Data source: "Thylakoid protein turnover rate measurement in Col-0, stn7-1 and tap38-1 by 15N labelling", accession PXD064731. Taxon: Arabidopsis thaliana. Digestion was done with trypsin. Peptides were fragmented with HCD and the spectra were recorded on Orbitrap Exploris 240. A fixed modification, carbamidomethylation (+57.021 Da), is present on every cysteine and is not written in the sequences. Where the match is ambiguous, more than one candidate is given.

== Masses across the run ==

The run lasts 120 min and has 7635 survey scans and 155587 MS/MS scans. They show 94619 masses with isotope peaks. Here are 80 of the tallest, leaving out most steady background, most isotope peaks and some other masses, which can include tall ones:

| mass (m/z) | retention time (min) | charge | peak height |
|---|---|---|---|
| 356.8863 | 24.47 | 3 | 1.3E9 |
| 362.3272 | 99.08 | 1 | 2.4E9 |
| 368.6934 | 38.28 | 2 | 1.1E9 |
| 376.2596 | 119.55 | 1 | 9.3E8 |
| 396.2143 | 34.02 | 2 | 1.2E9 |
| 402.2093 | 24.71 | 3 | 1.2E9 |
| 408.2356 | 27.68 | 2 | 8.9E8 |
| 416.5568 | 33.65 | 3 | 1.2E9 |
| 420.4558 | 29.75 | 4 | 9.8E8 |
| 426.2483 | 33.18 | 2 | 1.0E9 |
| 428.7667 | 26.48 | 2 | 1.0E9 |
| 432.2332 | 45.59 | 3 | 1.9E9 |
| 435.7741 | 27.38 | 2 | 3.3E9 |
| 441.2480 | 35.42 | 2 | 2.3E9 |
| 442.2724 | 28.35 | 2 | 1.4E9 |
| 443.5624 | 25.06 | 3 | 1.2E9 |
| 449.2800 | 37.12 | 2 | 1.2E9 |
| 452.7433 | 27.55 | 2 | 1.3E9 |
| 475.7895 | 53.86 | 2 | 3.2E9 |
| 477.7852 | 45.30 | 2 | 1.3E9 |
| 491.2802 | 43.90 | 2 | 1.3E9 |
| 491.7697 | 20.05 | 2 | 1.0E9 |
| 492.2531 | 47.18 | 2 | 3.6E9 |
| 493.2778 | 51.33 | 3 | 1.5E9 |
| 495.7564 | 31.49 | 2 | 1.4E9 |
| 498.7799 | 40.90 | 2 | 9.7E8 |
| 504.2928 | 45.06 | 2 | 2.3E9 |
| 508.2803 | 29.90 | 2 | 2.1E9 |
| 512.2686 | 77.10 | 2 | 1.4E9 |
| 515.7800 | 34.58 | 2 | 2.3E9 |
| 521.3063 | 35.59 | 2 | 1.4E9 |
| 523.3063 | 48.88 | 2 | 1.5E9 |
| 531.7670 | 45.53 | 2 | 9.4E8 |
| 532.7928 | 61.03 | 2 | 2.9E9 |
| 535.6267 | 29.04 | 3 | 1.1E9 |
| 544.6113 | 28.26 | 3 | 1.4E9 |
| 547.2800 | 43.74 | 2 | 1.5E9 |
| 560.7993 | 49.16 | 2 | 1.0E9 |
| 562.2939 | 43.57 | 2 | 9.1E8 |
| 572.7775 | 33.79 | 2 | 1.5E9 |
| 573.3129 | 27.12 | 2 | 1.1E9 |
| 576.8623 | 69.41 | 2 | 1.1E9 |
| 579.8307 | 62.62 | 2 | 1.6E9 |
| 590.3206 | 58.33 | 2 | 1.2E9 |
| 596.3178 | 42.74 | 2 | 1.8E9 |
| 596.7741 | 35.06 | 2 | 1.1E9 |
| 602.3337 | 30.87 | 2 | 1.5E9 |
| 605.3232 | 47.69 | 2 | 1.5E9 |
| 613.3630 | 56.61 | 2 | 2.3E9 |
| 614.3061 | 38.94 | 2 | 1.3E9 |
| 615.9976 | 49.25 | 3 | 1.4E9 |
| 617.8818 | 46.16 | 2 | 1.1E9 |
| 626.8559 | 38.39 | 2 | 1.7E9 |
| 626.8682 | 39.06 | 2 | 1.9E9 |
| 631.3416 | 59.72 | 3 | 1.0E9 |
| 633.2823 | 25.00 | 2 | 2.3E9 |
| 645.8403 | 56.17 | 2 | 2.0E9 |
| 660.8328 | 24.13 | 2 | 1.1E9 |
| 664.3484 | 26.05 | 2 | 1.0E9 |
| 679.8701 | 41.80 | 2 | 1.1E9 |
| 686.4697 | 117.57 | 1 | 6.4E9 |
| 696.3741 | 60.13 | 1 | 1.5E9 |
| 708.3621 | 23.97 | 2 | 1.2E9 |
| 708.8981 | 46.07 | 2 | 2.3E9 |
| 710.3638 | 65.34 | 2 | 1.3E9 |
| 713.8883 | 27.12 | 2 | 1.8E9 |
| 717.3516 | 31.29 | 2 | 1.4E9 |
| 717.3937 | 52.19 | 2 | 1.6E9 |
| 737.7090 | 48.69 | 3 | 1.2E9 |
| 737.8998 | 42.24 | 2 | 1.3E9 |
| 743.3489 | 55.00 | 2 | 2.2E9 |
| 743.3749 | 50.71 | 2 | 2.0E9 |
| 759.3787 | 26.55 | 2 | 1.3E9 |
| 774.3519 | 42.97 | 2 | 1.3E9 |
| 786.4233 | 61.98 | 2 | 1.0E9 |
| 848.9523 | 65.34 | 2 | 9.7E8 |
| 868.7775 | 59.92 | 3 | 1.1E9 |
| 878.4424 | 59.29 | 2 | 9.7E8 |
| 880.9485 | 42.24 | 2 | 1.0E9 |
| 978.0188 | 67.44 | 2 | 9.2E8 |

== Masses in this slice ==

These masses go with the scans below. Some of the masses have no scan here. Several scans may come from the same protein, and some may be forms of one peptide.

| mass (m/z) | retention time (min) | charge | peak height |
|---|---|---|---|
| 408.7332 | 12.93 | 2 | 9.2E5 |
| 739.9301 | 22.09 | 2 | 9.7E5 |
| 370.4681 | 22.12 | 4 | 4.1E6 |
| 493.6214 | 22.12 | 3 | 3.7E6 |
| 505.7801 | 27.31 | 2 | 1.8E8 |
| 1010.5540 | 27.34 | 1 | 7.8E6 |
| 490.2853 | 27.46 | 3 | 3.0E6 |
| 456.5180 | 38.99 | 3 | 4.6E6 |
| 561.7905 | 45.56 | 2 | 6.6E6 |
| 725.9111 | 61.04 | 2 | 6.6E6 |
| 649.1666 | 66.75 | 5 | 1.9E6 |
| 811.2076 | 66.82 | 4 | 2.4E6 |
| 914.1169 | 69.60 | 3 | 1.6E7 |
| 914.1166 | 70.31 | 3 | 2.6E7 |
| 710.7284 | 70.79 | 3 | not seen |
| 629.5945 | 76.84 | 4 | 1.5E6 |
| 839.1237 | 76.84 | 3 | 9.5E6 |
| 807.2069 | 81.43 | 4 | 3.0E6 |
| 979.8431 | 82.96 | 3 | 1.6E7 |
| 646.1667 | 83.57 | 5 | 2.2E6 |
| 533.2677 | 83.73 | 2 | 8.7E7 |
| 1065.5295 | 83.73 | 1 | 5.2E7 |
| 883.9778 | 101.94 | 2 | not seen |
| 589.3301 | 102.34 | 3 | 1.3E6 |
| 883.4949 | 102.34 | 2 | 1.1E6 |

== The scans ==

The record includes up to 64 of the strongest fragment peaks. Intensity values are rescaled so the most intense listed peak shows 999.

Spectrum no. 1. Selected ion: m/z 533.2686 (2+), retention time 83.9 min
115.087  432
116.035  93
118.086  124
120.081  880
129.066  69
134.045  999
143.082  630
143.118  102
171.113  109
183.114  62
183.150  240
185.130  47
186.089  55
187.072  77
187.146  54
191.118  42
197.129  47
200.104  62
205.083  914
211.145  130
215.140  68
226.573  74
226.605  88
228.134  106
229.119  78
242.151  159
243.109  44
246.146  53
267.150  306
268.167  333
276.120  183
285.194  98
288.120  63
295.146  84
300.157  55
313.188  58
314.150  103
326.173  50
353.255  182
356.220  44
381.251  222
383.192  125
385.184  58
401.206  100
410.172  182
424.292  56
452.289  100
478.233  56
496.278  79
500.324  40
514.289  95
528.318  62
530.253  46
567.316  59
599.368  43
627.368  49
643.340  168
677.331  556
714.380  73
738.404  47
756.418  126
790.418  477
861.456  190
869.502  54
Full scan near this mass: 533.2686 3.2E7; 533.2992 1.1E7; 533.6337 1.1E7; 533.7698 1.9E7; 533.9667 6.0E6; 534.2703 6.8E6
Possible peptides:
1. FFDPLGLAAD - 0.99
Protein: Chlorophyll a-b binding protein CP29.1, chloroplastic (LHCB4.1, Q07473)
Matched peaks:
y1: 134.045
y2: 205.083
imm. F: 120.081
int(AA): 143.082
b6: 677.331
b7: 790.418
int(AA-28): 115.087
int(PLG): 268.167
a2: 267.150
int(PL-28): 183.150
int(PLGL): 381.251
b8: 861.456
y3: 276.120
b3: 410.172
int(GLA): 242.151
int(PL): 211.145
int(DPLG): 383.192
int(LG): 171.113
int(LG-28): 143.118
int(PLGLA): 452.289
y1-18: 116.035
b2: 295.146
y2-18: 187.072
int(GLAA): 313.188
int(DPL): 326.173
int(LA): 185.130

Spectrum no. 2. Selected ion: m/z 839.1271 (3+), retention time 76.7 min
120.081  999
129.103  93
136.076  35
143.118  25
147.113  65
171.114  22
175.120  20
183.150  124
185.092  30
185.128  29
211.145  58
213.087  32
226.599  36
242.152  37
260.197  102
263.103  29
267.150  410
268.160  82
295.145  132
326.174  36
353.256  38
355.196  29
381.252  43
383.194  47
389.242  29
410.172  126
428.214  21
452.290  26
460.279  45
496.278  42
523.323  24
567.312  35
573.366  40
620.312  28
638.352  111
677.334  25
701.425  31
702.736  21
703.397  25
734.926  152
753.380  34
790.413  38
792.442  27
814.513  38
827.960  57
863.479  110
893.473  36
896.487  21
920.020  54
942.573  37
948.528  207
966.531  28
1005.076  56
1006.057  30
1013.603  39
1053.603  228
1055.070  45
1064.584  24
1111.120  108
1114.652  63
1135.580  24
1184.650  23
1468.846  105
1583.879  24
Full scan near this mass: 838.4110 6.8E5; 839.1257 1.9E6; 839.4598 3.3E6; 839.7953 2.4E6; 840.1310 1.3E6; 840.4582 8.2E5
Relative to scan 1, this peptide measures about 1449.84 Da heavier. The peaks in common include scan 1's b2, b3, b6 and b7. Moved by the same mass: that scan's y1 to 1583.879 (y14 here).
Possible peptides:
1. FFDPLGLAADPEKTAQLQLAEIK - 0.99
Protein: Chlorophyll a-b binding protein CP29.1, chloroplastic (LHCB4.1, Q07473)
Matched peaks:
imm. F: 120.081
a2: 267.150
y20^2: 1053.603
y18^2: 948.528
y13^2: 734.926
b2: 295.145
b3: 410.172
int(PL-28): 183.150
y16^2: 863.479
y21^2: 1111.120
y13: 1468.846
y2: 260.197
y1-18: 129.103
y1: 147.113
y10: 1114.652
int(PL): 211.145
y15^2: 827.960
y19^2: 1005.076
y17^2: 920.020
int(DPLG): 383.194
y4: 460.279
b20-18^2: 1055.070
int(PLGL): 381.252
y5: 573.366
y9: 1013.603
y7: 814.513
b7: 790.413
int(QL): 242.152
y8: 942.573
int(DPL): 326.174
int(DP): 213.087
y6: 701.425
int(DP-28): 185.092
y3: 389.242
int(FD): 263.103
int(LA): 185.128
b5: 620.312
y14^2: 792.442
int(PLGLA): 452.290
int(LG-28): 143.118
b6: 677.334
y14: 1583.879
y22^2: 1184.650
int(LG): 171.114
y20^3: 702.736

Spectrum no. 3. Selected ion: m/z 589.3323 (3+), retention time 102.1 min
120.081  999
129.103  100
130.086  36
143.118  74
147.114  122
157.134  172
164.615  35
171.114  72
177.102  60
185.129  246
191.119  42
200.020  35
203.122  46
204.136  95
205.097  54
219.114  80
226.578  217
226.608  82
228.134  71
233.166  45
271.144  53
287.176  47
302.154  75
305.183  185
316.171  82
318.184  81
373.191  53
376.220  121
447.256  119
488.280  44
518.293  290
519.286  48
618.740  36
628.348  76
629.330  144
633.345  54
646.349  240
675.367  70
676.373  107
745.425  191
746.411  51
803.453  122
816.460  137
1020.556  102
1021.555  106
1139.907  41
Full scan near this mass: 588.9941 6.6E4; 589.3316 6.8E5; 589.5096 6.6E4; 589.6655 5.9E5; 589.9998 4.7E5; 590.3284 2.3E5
Possible peptides:
1. LAMVAFLGFAVQAAATGK - 0.99
Protein: Chlorophyll a-b binding protein CP29.1, chloroplastic (LHCB4.1, Q07473)
Matched peaks:
imm. F: 120.081
y6: 518.293
b2: 185.129
y7: 646.349
y8: 745.425
y3: 305.183
a2: 157.134
y7-17: 629.330
y9: 816.460
b8: 803.453
y1: 147.114
y4: 376.220
y5: 447.256
y14^2: 676.373
b10: 1021.555
y11: 1020.556
y1-18: 129.103
y2: 204.136
b3: 316.171
int(VAF): 318.184
int(AF): 219.114
y7-18: 628.348
int(AMV): 302.154
int(VA-28): 143.118
int(VA): 171.114
int(VQ): 228.134
int(GF-28): 177.102
int(GF): 205.097
b6: 633.345
int(AMVA): 373.191
y3-18: 287.176
int(AF-28): 191.119
y1-17: 130.086

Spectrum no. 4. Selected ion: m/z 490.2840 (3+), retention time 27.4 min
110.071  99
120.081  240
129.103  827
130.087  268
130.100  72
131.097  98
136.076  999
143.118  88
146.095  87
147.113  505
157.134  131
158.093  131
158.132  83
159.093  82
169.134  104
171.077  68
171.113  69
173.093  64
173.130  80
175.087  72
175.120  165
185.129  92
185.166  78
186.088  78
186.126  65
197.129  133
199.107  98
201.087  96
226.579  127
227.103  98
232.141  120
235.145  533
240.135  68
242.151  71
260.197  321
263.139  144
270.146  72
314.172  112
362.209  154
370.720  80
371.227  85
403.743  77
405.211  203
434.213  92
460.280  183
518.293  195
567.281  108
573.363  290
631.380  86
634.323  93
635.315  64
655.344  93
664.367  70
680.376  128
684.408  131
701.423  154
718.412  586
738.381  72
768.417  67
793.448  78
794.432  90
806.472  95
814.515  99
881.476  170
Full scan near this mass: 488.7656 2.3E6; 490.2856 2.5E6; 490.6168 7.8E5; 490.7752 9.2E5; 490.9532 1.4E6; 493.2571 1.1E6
Against scan 2, this peptide measures about 1046.53 Da lighter. Recurring here: that scan's y1, y2, y4, y5, y6 and y7.
Possible peptides:
1. PEKTAQLQLAEIK - 0.99
Protein: Chlorophyll a-b binding protein CP29.1, chloroplastic (LHCB4.1, Q07473)
Matched peaks:
y1-18: 129.103
y1: 147.113
y2: 260.197
y5: 573.363
y1-17: 130.087
y4: 460.280
y6: 701.423
int(LAE): 314.172
y7: 814.515
b2: 227.103
a2: 199.107
b6: 655.344
y3-18: 371.227
b7: 768.417

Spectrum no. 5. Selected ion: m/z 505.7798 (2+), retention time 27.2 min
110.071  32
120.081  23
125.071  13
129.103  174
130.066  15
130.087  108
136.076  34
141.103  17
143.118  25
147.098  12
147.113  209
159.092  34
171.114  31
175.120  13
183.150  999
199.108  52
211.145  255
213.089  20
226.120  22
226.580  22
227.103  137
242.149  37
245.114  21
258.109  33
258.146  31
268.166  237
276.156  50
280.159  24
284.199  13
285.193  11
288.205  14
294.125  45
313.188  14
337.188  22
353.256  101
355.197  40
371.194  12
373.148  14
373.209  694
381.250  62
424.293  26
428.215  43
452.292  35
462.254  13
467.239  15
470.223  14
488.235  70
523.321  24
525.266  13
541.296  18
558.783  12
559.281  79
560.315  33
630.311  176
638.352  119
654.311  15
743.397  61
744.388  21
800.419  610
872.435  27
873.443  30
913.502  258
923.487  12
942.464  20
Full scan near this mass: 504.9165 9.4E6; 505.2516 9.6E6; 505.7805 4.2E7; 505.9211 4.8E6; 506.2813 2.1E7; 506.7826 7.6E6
Possible peptides:
1. PLGLAADPEK - 0.99
Protein: Chlorophyll a-b binding protein CP29.1, chloroplastic (LHCB4.1, Q07473) (or a close relative)
Matched peaks:
a2: 183.150
y3: 373.209
y8: 800.419
y9: 913.502
b2: 211.145
b3: 268.166
y1: 147.113
y6: 630.311
y1-18: 129.103
int(PE): 227.103
b7: 638.352
y1-17: 130.087
a4: 353.256
y4: 488.235
b4: 381.250
y7: 743.397
int(PE-28): 199.108
y2: 276.156
y3-18: 355.197
int(GLA): 242.149
b5: 452.292
int(AAD): 258.109
y2-18: 258.146
int(LG): 171.114
a5: 424.293
int(LG-28): 143.118
b6: 523.321
int(DP): 213.089
int(GLAA): 313.188
y4-18: 470.223
int(LGL): 284.199
int(LAAD): 371.194

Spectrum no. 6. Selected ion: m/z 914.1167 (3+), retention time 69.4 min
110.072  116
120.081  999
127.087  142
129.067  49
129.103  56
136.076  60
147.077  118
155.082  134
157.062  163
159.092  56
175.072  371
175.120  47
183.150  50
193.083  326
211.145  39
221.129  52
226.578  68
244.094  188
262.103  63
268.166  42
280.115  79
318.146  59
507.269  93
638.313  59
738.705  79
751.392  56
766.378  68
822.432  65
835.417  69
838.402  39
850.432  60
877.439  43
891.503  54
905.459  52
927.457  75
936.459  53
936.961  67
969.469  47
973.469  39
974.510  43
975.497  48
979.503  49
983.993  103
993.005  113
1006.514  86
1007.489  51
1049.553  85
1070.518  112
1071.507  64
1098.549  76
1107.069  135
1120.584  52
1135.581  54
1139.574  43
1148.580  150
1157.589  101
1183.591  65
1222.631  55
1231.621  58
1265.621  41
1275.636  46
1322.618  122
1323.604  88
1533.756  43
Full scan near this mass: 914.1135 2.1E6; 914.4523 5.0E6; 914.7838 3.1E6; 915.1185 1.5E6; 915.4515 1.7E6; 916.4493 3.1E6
Possible peptides:
1. GPLNNW[Oxidation]ATHLSDPLHTTIIDTFSSS - 0.70
Protein: Chlorophyll a-b binding protein CP29.1, chloroplastic (LHCB4.1, Q07473) (or a close relative), if the peptide is right
Matched peaks:
imm. F: 120.081
y2-18: 175.072
y2: 193.083
b21-18^2: 1148.580
a2: 127.087
b20^2: 1107.069
b2: 155.082
b12: 1322.618
imm. H: 110.072
b18^2: 993.005
b18-18^2: 983.993
b21^2: 1157.589
b19^2: 1049.553
y3: 280.115
b20-17^2: 1098.549
b17-18^2: 927.457
b15^2: 835.417
b17^2+i: 936.961
y10: 1071.507
y3-18: 262.103
imm. W: 159.092
b17^2: 936.459
b9: 1007.489
int(PL-28): 183.150
b16-17^2: 877.439
y14: 1533.756
b3: 268.166
b23-18^2: 1265.621
int(PL): 211.145

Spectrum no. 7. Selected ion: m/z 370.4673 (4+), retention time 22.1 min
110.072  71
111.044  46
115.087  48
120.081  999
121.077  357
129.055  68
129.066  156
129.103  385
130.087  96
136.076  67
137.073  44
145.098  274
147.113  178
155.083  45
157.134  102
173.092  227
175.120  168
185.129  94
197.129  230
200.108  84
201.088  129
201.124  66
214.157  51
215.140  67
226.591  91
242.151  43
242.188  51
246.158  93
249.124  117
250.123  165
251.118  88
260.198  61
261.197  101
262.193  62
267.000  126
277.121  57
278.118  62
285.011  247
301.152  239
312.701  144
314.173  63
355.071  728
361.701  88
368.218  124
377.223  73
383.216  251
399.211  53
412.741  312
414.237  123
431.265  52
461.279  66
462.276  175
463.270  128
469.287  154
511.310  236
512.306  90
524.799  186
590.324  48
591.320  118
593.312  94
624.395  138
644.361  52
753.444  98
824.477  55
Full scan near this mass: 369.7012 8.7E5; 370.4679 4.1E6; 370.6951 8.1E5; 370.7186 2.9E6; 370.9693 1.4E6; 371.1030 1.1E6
Possible peptides:
1. TAQLQLAEIKHAR - 0.99
Protein: Chlorophyll a-b binding protein CP29.1, chloroplastic (LHCB4.1, Q07473)
Matched peaks:
y7^2: 412.741
a2: 145.098
y3: 383.216
b3: 301.152
y4: 511.310
b2: 173.092
y9-17^2: 524.799
y1: 175.120
y8^2: 469.287
y5^2: 312.701
y5: 624.395
y6-18^2: 368.218
b4: 414.237
y6: 753.444
y2: 246.158
y6^2: 377.223
imm. H: 110.072
int(LAE): 314.173
y7: 824.477
b12-17^2: 644.361
b2-18: 155.083

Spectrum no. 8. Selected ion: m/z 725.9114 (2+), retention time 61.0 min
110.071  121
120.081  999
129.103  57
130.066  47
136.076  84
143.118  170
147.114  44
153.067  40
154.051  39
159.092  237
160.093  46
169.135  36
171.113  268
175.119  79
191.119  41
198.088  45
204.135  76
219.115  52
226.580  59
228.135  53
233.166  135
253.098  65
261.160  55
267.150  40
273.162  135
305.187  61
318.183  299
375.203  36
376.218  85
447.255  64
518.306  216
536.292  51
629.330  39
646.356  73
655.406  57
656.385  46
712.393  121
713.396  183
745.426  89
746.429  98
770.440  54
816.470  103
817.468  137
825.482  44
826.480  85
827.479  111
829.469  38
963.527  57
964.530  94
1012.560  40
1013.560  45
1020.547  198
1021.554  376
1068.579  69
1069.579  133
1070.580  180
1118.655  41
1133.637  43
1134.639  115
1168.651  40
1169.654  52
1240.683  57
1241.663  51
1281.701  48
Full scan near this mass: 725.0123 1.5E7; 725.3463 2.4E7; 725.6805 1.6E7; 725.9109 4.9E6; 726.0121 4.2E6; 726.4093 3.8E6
Relative to scan 3, the neutral mass is about 315.17 Da lighter. Shared peaks include that scan's y2, y3, y4, y5, y7, y8, y9 and y11. Moved by the same mass: that scan's b6 to 318.183 (b3 here).
Possible peptides:
1. VAFLGFAVQAAATGK - 0.99
Protein: Chlorophyll a-b binding protein CP29.1, chloroplastic (LHCB4.1, Q07473)
Matched peaks:
imm. F: 120.081
b3: 318.183
b2: 171.113
y11: 1020.547
a2: 143.118
y9: 816.470
y8: 745.426
y4: 376.218
y2: 204.135
y7: 646.356
y5: 447.255
y3: 305.187
y10: 963.527
y1-18: 129.103
y1: 147.114
y12: 1133.637
y7-17: 629.330
int(GFAV): 375.203

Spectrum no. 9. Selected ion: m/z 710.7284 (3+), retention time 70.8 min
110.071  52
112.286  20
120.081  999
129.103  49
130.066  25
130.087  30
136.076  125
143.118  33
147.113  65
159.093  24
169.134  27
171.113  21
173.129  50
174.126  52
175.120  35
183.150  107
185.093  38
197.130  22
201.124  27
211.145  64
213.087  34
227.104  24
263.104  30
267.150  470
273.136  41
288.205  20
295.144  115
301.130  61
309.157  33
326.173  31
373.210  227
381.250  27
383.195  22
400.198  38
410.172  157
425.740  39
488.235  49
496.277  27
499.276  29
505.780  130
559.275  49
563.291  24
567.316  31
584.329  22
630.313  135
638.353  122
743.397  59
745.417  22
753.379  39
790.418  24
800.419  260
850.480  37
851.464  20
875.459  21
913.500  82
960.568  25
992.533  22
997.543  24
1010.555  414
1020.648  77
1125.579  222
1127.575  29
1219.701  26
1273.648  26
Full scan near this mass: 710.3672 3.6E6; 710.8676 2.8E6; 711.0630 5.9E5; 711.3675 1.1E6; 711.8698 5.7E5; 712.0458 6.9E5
Against scan 3, this peptide measures about 364.19 Da heavier. The peaks in common include that scan's y1 and y8. Moved by the same mass: scan 3's b6 to 997.543 (b9 here).
Possible peptides:
1. HARLAMVAFLGFAVQAAATGK - 0.90
Protein: Chlorophyll a-b binding protein CP29.1, chloroplastic (LHCB4.1, Q07473)
Matched peaks:
imm. F: 120.081
y8^2: 373.210
b18^2: 913.500
y1: 147.113
imm. H: 110.071
y1-18: 129.103
b8^2: 425.740
b8: 850.480
y12^2: 567.316
y1-17: 130.087
b9^2: 499.276
b9: 997.543
b20^2: 992.533
y8: 745.417
b11^2: 584.329
Likely also present: FFDPLGLAADPEK, 2+, precursor 710.36. Ions: b2 295.144, b3 410.172, y4 488.235, y5 559.275, y6 630.313, y7 743.397, b7 790.418, y8 800.419, y10 1010.555, y11 1125.579

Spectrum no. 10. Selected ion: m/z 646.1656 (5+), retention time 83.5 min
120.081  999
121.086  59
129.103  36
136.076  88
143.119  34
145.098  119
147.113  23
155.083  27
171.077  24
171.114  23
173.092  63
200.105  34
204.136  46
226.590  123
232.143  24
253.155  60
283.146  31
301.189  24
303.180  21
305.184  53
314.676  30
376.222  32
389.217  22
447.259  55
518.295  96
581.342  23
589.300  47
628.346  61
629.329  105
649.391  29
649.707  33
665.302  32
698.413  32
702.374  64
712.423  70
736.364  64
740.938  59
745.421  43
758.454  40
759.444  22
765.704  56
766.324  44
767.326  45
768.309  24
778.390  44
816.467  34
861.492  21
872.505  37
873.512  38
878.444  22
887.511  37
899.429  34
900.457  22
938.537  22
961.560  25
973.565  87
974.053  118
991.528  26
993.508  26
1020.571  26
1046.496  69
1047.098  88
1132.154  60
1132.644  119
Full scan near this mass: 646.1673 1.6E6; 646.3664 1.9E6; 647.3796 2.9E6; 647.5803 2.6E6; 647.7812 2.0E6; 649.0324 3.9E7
Possible peptides:
1. TAQLQLAEIKHARLAMVAFLGFAVQAAATGK selected as M+1 - 0.65
2. TAQLQ[Deamidated]LAEIKHARLAMVAFLGFAVQAAATGK - 0.15
3. TAQ[Deamidated]LQLAEIKHARLAMVAFLGFAVQAAATGK - 0.05
Protein: Chlorophyll a-b binding protein CP29.1, chloroplastic (LHCB4.1, Q07473)
Matched peaks for the first candidate:
imm. F: 120.081
a2: 145.098
y7-17: 629.329
y6: 518.295
b19^2: 1047.098
b18^2: 973.565
b2: 173.092
y7-18: 628.346
b21^2: 1132.154
imm. F+i: 121.086
y5: 447.259
y3: 305.184
y2: 204.136
y8: 745.421
y1-18: 129.103
int(VA-28): 143.119
int(AQ): 200.105
y9: 816.467
b19^3: 698.413
y4: 376.222
b3-18: 283.146
y7-18^2: 314.676
b2-18: 155.083
y11: 1020.571
y19^2: 961.560
y1: 147.113
int(VA): 171.114

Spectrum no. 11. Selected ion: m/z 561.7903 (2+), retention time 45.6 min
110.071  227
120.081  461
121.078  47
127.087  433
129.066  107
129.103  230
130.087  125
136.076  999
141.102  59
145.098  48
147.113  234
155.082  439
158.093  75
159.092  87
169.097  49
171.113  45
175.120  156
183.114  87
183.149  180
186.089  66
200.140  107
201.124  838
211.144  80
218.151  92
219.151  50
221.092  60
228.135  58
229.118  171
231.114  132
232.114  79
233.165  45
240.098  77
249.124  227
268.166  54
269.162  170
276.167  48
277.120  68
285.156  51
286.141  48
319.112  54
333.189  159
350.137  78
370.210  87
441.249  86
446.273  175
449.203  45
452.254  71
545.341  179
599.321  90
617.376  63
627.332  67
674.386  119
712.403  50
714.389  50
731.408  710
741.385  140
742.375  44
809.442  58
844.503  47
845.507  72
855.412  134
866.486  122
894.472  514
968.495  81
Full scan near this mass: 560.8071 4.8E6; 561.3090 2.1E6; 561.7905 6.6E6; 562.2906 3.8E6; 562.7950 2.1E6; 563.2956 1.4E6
Possible peptides:
1. GPLNNWATHL - 0.90
Protein: Chlorophyll a-b binding protein CP29.1, chloroplastic (LHCB4.1, Q07473) (or a close relative)
Matched peaks:
b2: 155.082
a2: 127.087
imm. H: 110.071
y2: 269.162
y7: 855.412
y3: 370.210
imm. W: 159.092
y4: 441.249
y8: 968.495
y5: 627.332
b3: 268.166

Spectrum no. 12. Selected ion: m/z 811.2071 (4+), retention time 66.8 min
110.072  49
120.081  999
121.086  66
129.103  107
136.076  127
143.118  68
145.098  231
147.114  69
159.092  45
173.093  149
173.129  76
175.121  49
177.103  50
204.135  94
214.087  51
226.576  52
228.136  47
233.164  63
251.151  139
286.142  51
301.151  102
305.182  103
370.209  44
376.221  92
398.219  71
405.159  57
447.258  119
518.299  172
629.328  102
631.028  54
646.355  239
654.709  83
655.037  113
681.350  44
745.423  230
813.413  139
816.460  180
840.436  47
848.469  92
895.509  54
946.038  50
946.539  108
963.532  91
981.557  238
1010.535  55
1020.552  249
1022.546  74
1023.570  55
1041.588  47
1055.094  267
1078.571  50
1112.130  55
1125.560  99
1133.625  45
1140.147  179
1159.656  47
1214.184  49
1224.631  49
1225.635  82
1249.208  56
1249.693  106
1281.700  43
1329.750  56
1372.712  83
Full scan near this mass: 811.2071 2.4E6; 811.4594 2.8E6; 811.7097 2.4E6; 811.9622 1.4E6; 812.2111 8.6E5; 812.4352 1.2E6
Compared with scan 9, the neutral mass is about 1111.64 Da heavier. The peaks in common include scan 9's y1 and y8. Moved by the same mass, divided by the ion's charge: scan 9's b8^2 to 981.557 (b18^2 here), b9^2 to 1055.094 (b19^2 here), b11^2 to 1140.147 (b21^2 here).
Possible peptides:
1. TAQLQLAEIKHARLAM[Oxidation]VAFLGFAVQAAATGK - 0.99
Protein: Chlorophyll a-b binding protein CP29.1, chloroplastic (LHCB4.1, Q07473)
Matched peaks:
imm. F: 120.081
b19^2: 1055.094
y11: 1020.552
y7: 646.355
b18^2: 981.557
a2: 145.098
y8: 745.423
y9: 816.460
b21^2: 1140.147
y6: 518.299
b2: 173.093
y5: 447.258
b17^2+i: 946.539
y1-18: 129.103
y24-18^2: 1249.693
y3: 305.182
b3: 301.151
y7-17: 629.328
y2: 204.135
y4: 376.221
y10: 963.532
b18^3: 654.709
y1: 147.114
imm. F+i: 121.086
b23^2: 1249.208
b17^3: 631.028
b17^2: 946.038
imm. H: 110.072
int(VQ): 228.136
y12: 1133.625
int(QLQ): 370.209

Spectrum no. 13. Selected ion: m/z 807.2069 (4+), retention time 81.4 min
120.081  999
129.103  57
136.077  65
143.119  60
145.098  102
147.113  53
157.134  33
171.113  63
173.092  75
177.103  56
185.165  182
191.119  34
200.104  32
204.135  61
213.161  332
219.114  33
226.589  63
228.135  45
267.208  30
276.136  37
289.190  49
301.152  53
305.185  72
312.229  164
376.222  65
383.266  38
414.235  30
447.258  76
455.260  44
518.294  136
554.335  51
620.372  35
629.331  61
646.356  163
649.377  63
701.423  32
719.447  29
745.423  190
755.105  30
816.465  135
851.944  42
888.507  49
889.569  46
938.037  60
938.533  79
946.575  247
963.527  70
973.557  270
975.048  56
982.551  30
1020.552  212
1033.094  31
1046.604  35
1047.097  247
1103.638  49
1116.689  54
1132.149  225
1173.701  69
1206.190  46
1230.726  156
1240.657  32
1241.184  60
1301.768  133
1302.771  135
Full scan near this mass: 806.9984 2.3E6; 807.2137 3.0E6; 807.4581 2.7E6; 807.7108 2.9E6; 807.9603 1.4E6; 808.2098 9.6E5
Compared with scan 12, the neutral mass is about 16.00 Da lighter. Recurring here: scan 12's y4, y5, y6, y7, y8, y9, y10 and y11. Moved by the same mass, divided by the ion's charge: scan 12's b17^2 to 938.037, b18^2 to 973.557, b18^3 to 649.377, b19^2 to 1047.097, b21^2 to 1132.149.
Possible peptides:
1. TAQLQLAEIKHARLAMVAFLGFAVQAAATGK - 0.99
Protein: Chlorophyll a-b binding protein CP29.1, chloroplastic (LHCB4.1, Q07473)
Matched peaks:
imm. F: 120.081
b18^2: 973.557
b19^2: 1047.097
b21^2: 1132.149
y11: 1020.552
y8: 745.423
y7: 646.356
y6: 518.294
y9: 816.465
a2: 145.098
b17^2+i: 938.533
y5: 447.258
b2: 173.092
y3: 305.185
y10: 963.527
y4: 376.222
b18^3: 649.377
int(VA): 171.113
y2: 204.135
y7-17: 629.331
b17^2: 938.037
int(VA-28): 143.119
b23^2: 1241.184
y1-18: 129.103
y1: 147.113
b3: 301.152
b20^2: 1103.638
b16^2: 888.507
int(VQ): 228.135
int(GFA): 276.136
int(AF-28): 191.119
int(AF): 219.114
int(AQ): 200.104
b21^3: 755.105
b4: 414.235
Likely also present: VLVAGGGIGGLVFALAAK, 2+, precursor 807.00. Ions: b2 213.161, y3 289.190, b3 312.229, b4 383.266, b7 554.335, y7 719.447, y10 946.575, y12 1116.689, y13 1173.701, y14 1230.726, y15 1301.768

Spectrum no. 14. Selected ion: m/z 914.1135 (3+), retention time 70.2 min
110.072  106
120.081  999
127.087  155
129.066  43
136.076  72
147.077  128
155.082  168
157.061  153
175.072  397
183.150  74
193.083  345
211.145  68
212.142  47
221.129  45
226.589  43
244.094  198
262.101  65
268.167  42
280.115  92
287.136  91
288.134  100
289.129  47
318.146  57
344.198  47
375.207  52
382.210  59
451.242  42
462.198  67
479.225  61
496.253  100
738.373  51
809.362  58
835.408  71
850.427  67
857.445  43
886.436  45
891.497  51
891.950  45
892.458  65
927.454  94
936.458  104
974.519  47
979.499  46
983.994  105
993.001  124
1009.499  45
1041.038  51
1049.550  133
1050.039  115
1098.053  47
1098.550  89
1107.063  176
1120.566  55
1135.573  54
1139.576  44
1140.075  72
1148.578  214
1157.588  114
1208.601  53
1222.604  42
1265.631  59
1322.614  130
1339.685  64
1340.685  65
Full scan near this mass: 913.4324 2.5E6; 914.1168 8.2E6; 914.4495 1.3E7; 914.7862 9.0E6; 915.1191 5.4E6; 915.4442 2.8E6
Possible peptides:
1. GPLNNW[Oxidation]ATHLSDPLHTTIIDTFSSS - 0.65
Protein: Chlorophyll a-b binding protein CP29.1, chloroplastic (LHCB4.1, Q07473) (or a close relative), if the peptide is right
Matched peaks:
imm. F: 120.081
y2-18: 175.072
y2: 193.083
b21-18^2: 1148.578
b20^2: 1107.063
b2: 155.082
a2: 127.087
b19^2: 1049.550
b12: 1322.614
b18^2: 993.001
b21^2: 1157.588
imm. H: 110.072
b18-18^2: 983.994
b17^2: 936.458
b5: 496.253
b17-18^2: 927.454
y3: 280.115
b20-17^2: 1098.550
int(PL-28): 183.150
b15^2: 835.408
int(PL): 211.145
b5-17: 479.225
b4: 382.210
b23-18^2: 1265.631
b10: 1120.566
b19-17^2: 1041.038
b20-18^2: 1098.053
b3: 268.167
b22-17^2: 1222.604

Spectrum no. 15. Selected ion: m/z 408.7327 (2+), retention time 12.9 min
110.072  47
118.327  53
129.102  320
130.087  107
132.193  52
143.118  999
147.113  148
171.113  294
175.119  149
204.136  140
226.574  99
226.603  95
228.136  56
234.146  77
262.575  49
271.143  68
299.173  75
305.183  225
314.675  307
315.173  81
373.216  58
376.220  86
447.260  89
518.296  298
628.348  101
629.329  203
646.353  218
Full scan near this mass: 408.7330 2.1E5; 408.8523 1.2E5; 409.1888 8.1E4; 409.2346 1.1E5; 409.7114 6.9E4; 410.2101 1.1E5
Relative to scan 8, the neutral mass is about 634.36 Da lighter. Shared peaks include that scan's y1, y2, y3, y4, y5 and y7.
Possible peptides:
1. AVQAAATGK - 0.99
Protein: Chlorophyll a-b binding protein CP29.1, chloroplastic (LHCB4.1, Q07473) (or a close relative)
Matched peaks:
a2: 143.118
y1-18: 129.102
y7-18^2: 314.675
y6: 518.296
b2: 171.113
y3: 305.183
y7: 646.353
y7-17: 629.329
y1: 147.113
y2: 204.136
y1-17: 130.087
y7-18: 628.348
y5: 447.260
y4: 376.220
b3: 299.173
int(QAA): 271.143
y8^2: 373.216
int(VQ): 228.136

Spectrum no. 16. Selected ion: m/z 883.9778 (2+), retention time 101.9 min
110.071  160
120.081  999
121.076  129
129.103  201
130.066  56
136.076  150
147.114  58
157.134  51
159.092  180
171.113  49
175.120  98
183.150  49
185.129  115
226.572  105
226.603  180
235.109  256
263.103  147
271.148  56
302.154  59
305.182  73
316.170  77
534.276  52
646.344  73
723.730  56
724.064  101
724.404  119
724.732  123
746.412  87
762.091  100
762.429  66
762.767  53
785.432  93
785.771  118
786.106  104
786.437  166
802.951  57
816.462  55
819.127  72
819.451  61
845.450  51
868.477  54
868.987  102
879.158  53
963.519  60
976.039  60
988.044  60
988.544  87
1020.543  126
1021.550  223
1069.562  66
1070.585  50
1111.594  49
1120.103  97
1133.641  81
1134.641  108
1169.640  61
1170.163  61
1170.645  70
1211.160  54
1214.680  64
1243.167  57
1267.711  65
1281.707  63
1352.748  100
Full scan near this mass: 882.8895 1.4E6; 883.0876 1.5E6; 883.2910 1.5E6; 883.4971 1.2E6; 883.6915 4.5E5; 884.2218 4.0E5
Possible peptides:
1. LAMVAFLGFAVQAAATGK selected as M+1 - 0.25
2. LAMVAFLGFAVQ[Deamidated]AAATGK - 0.10
Either deamidation, or the instrument picked a heavier isotope.
Protein: Chlorophyll a-b binding protein CP29.1, chloroplastic (LHCB4.1, Q07473), if the peptide is right
Matched peaks for the first candidate:
imm. F: 120.081
b10: 1021.550
y1-18: 129.103
b8-18+i: 786.437
y11: 1020.543
b2: 185.129
y12+i: 1134.641
b8-18: 785.432
y12: 1133.641
b3: 316.170
y7: 646.344
y3: 305.182
y10: 963.519
int(AMV): 302.154
y1: 147.114
y9: 816.462
a2: 157.134

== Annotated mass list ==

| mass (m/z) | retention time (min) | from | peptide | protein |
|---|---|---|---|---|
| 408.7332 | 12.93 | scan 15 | AVQAAATGK | LHCB4.1 (or a close relative) |
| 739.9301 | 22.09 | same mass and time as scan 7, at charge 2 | TAQLQLAEIKHAR | LHCB4.1 |
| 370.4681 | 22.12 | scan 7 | TAQLQLAEIKHAR | LHCB4.1 |
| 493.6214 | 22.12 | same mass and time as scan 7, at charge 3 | TAQLQLAEIKHAR | LHCB4.1 |
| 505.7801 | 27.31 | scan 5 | PLGLAADPEK | LHCB4.1 (or a close relative) |
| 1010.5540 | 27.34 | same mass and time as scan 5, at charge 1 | PLGLAADPEK | LHCB4.1 (or a close relative) |
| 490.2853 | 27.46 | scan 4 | PEKTAQLQLAEIK | LHCB4.1 |
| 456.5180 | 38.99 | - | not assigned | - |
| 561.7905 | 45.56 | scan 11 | GPLNNWATHL | LHCB4.1 (or a close relative) |
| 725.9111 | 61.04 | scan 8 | VAFLGFAVQAAATGK | LHCB4.1 |
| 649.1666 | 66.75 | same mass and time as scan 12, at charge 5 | TAQLQLAEIKHARLAM[Oxidation]VAFLGFAVQAAATGK | LHCB4.1 |
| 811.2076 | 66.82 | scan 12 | TAQLQLAEIKHARLAM[Oxidation]VAFLGFAVQAAATGK | LHCB4.1 |
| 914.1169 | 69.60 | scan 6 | GPLNNW[Oxidation]ATHLSDPLHTTIIDTFSSS (uncertain) | LHCB4.1 (or a close relative), if the peptide is right |
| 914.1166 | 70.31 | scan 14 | GPLNNW[Oxidation]ATHLSDPLHTTIIDTFSSS (uncertain) | LHCB4.1 (or a close relative), if the peptide is right |
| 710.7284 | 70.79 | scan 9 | HARLAMVAFLGFAVQAAATGK | LHCB4.1 |
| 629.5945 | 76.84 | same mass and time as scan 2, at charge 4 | FFDPLGLAADPEKTAQLQLAEIK | LHCB4.1 |
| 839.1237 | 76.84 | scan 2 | FFDPLGLAADPEKTAQLQLAEIK | LHCB4.1 |
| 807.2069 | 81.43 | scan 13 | TAQLQLAEIKHARLAMVAFLGFAVQAAATGK | LHCB4.1 |
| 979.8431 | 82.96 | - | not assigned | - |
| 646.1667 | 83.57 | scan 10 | TAQLQLAEIKHARLAMVAFLGFAVQAAATGK selected as M+1 (modification uncertain) | LHCB4.1 |
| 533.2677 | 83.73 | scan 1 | FFDPLGLAAD | LHCB4.1 |
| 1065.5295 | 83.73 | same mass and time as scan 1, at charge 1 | FFDPLGLAAD | LHCB4.1 |
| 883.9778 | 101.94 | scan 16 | LAMVAFLGFAVQAAATGK selected as M+1 (only a guess) | LHCB4.1, if the peptide is right |
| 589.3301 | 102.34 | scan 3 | LAMVAFLGFAVQAAATGK | LHCB4.1 |
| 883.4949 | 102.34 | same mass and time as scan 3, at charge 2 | LAMVAFLGFAVQAAATGK | LHCB4.1 |

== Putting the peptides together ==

- Scans 1, 2, 3, 4, 5, 7, 8, 9, 10, 11, 12, 13 and 15: 11 peptides of Chlorophyll a-b binding protein CP29.1, chloroplastic (LHCB4.1, Q07473). These scans cover residues 222-275 of its 290 residues. 3 of the peptides could also come from a close relative. Scans 6, 14 and 16 may belong here too.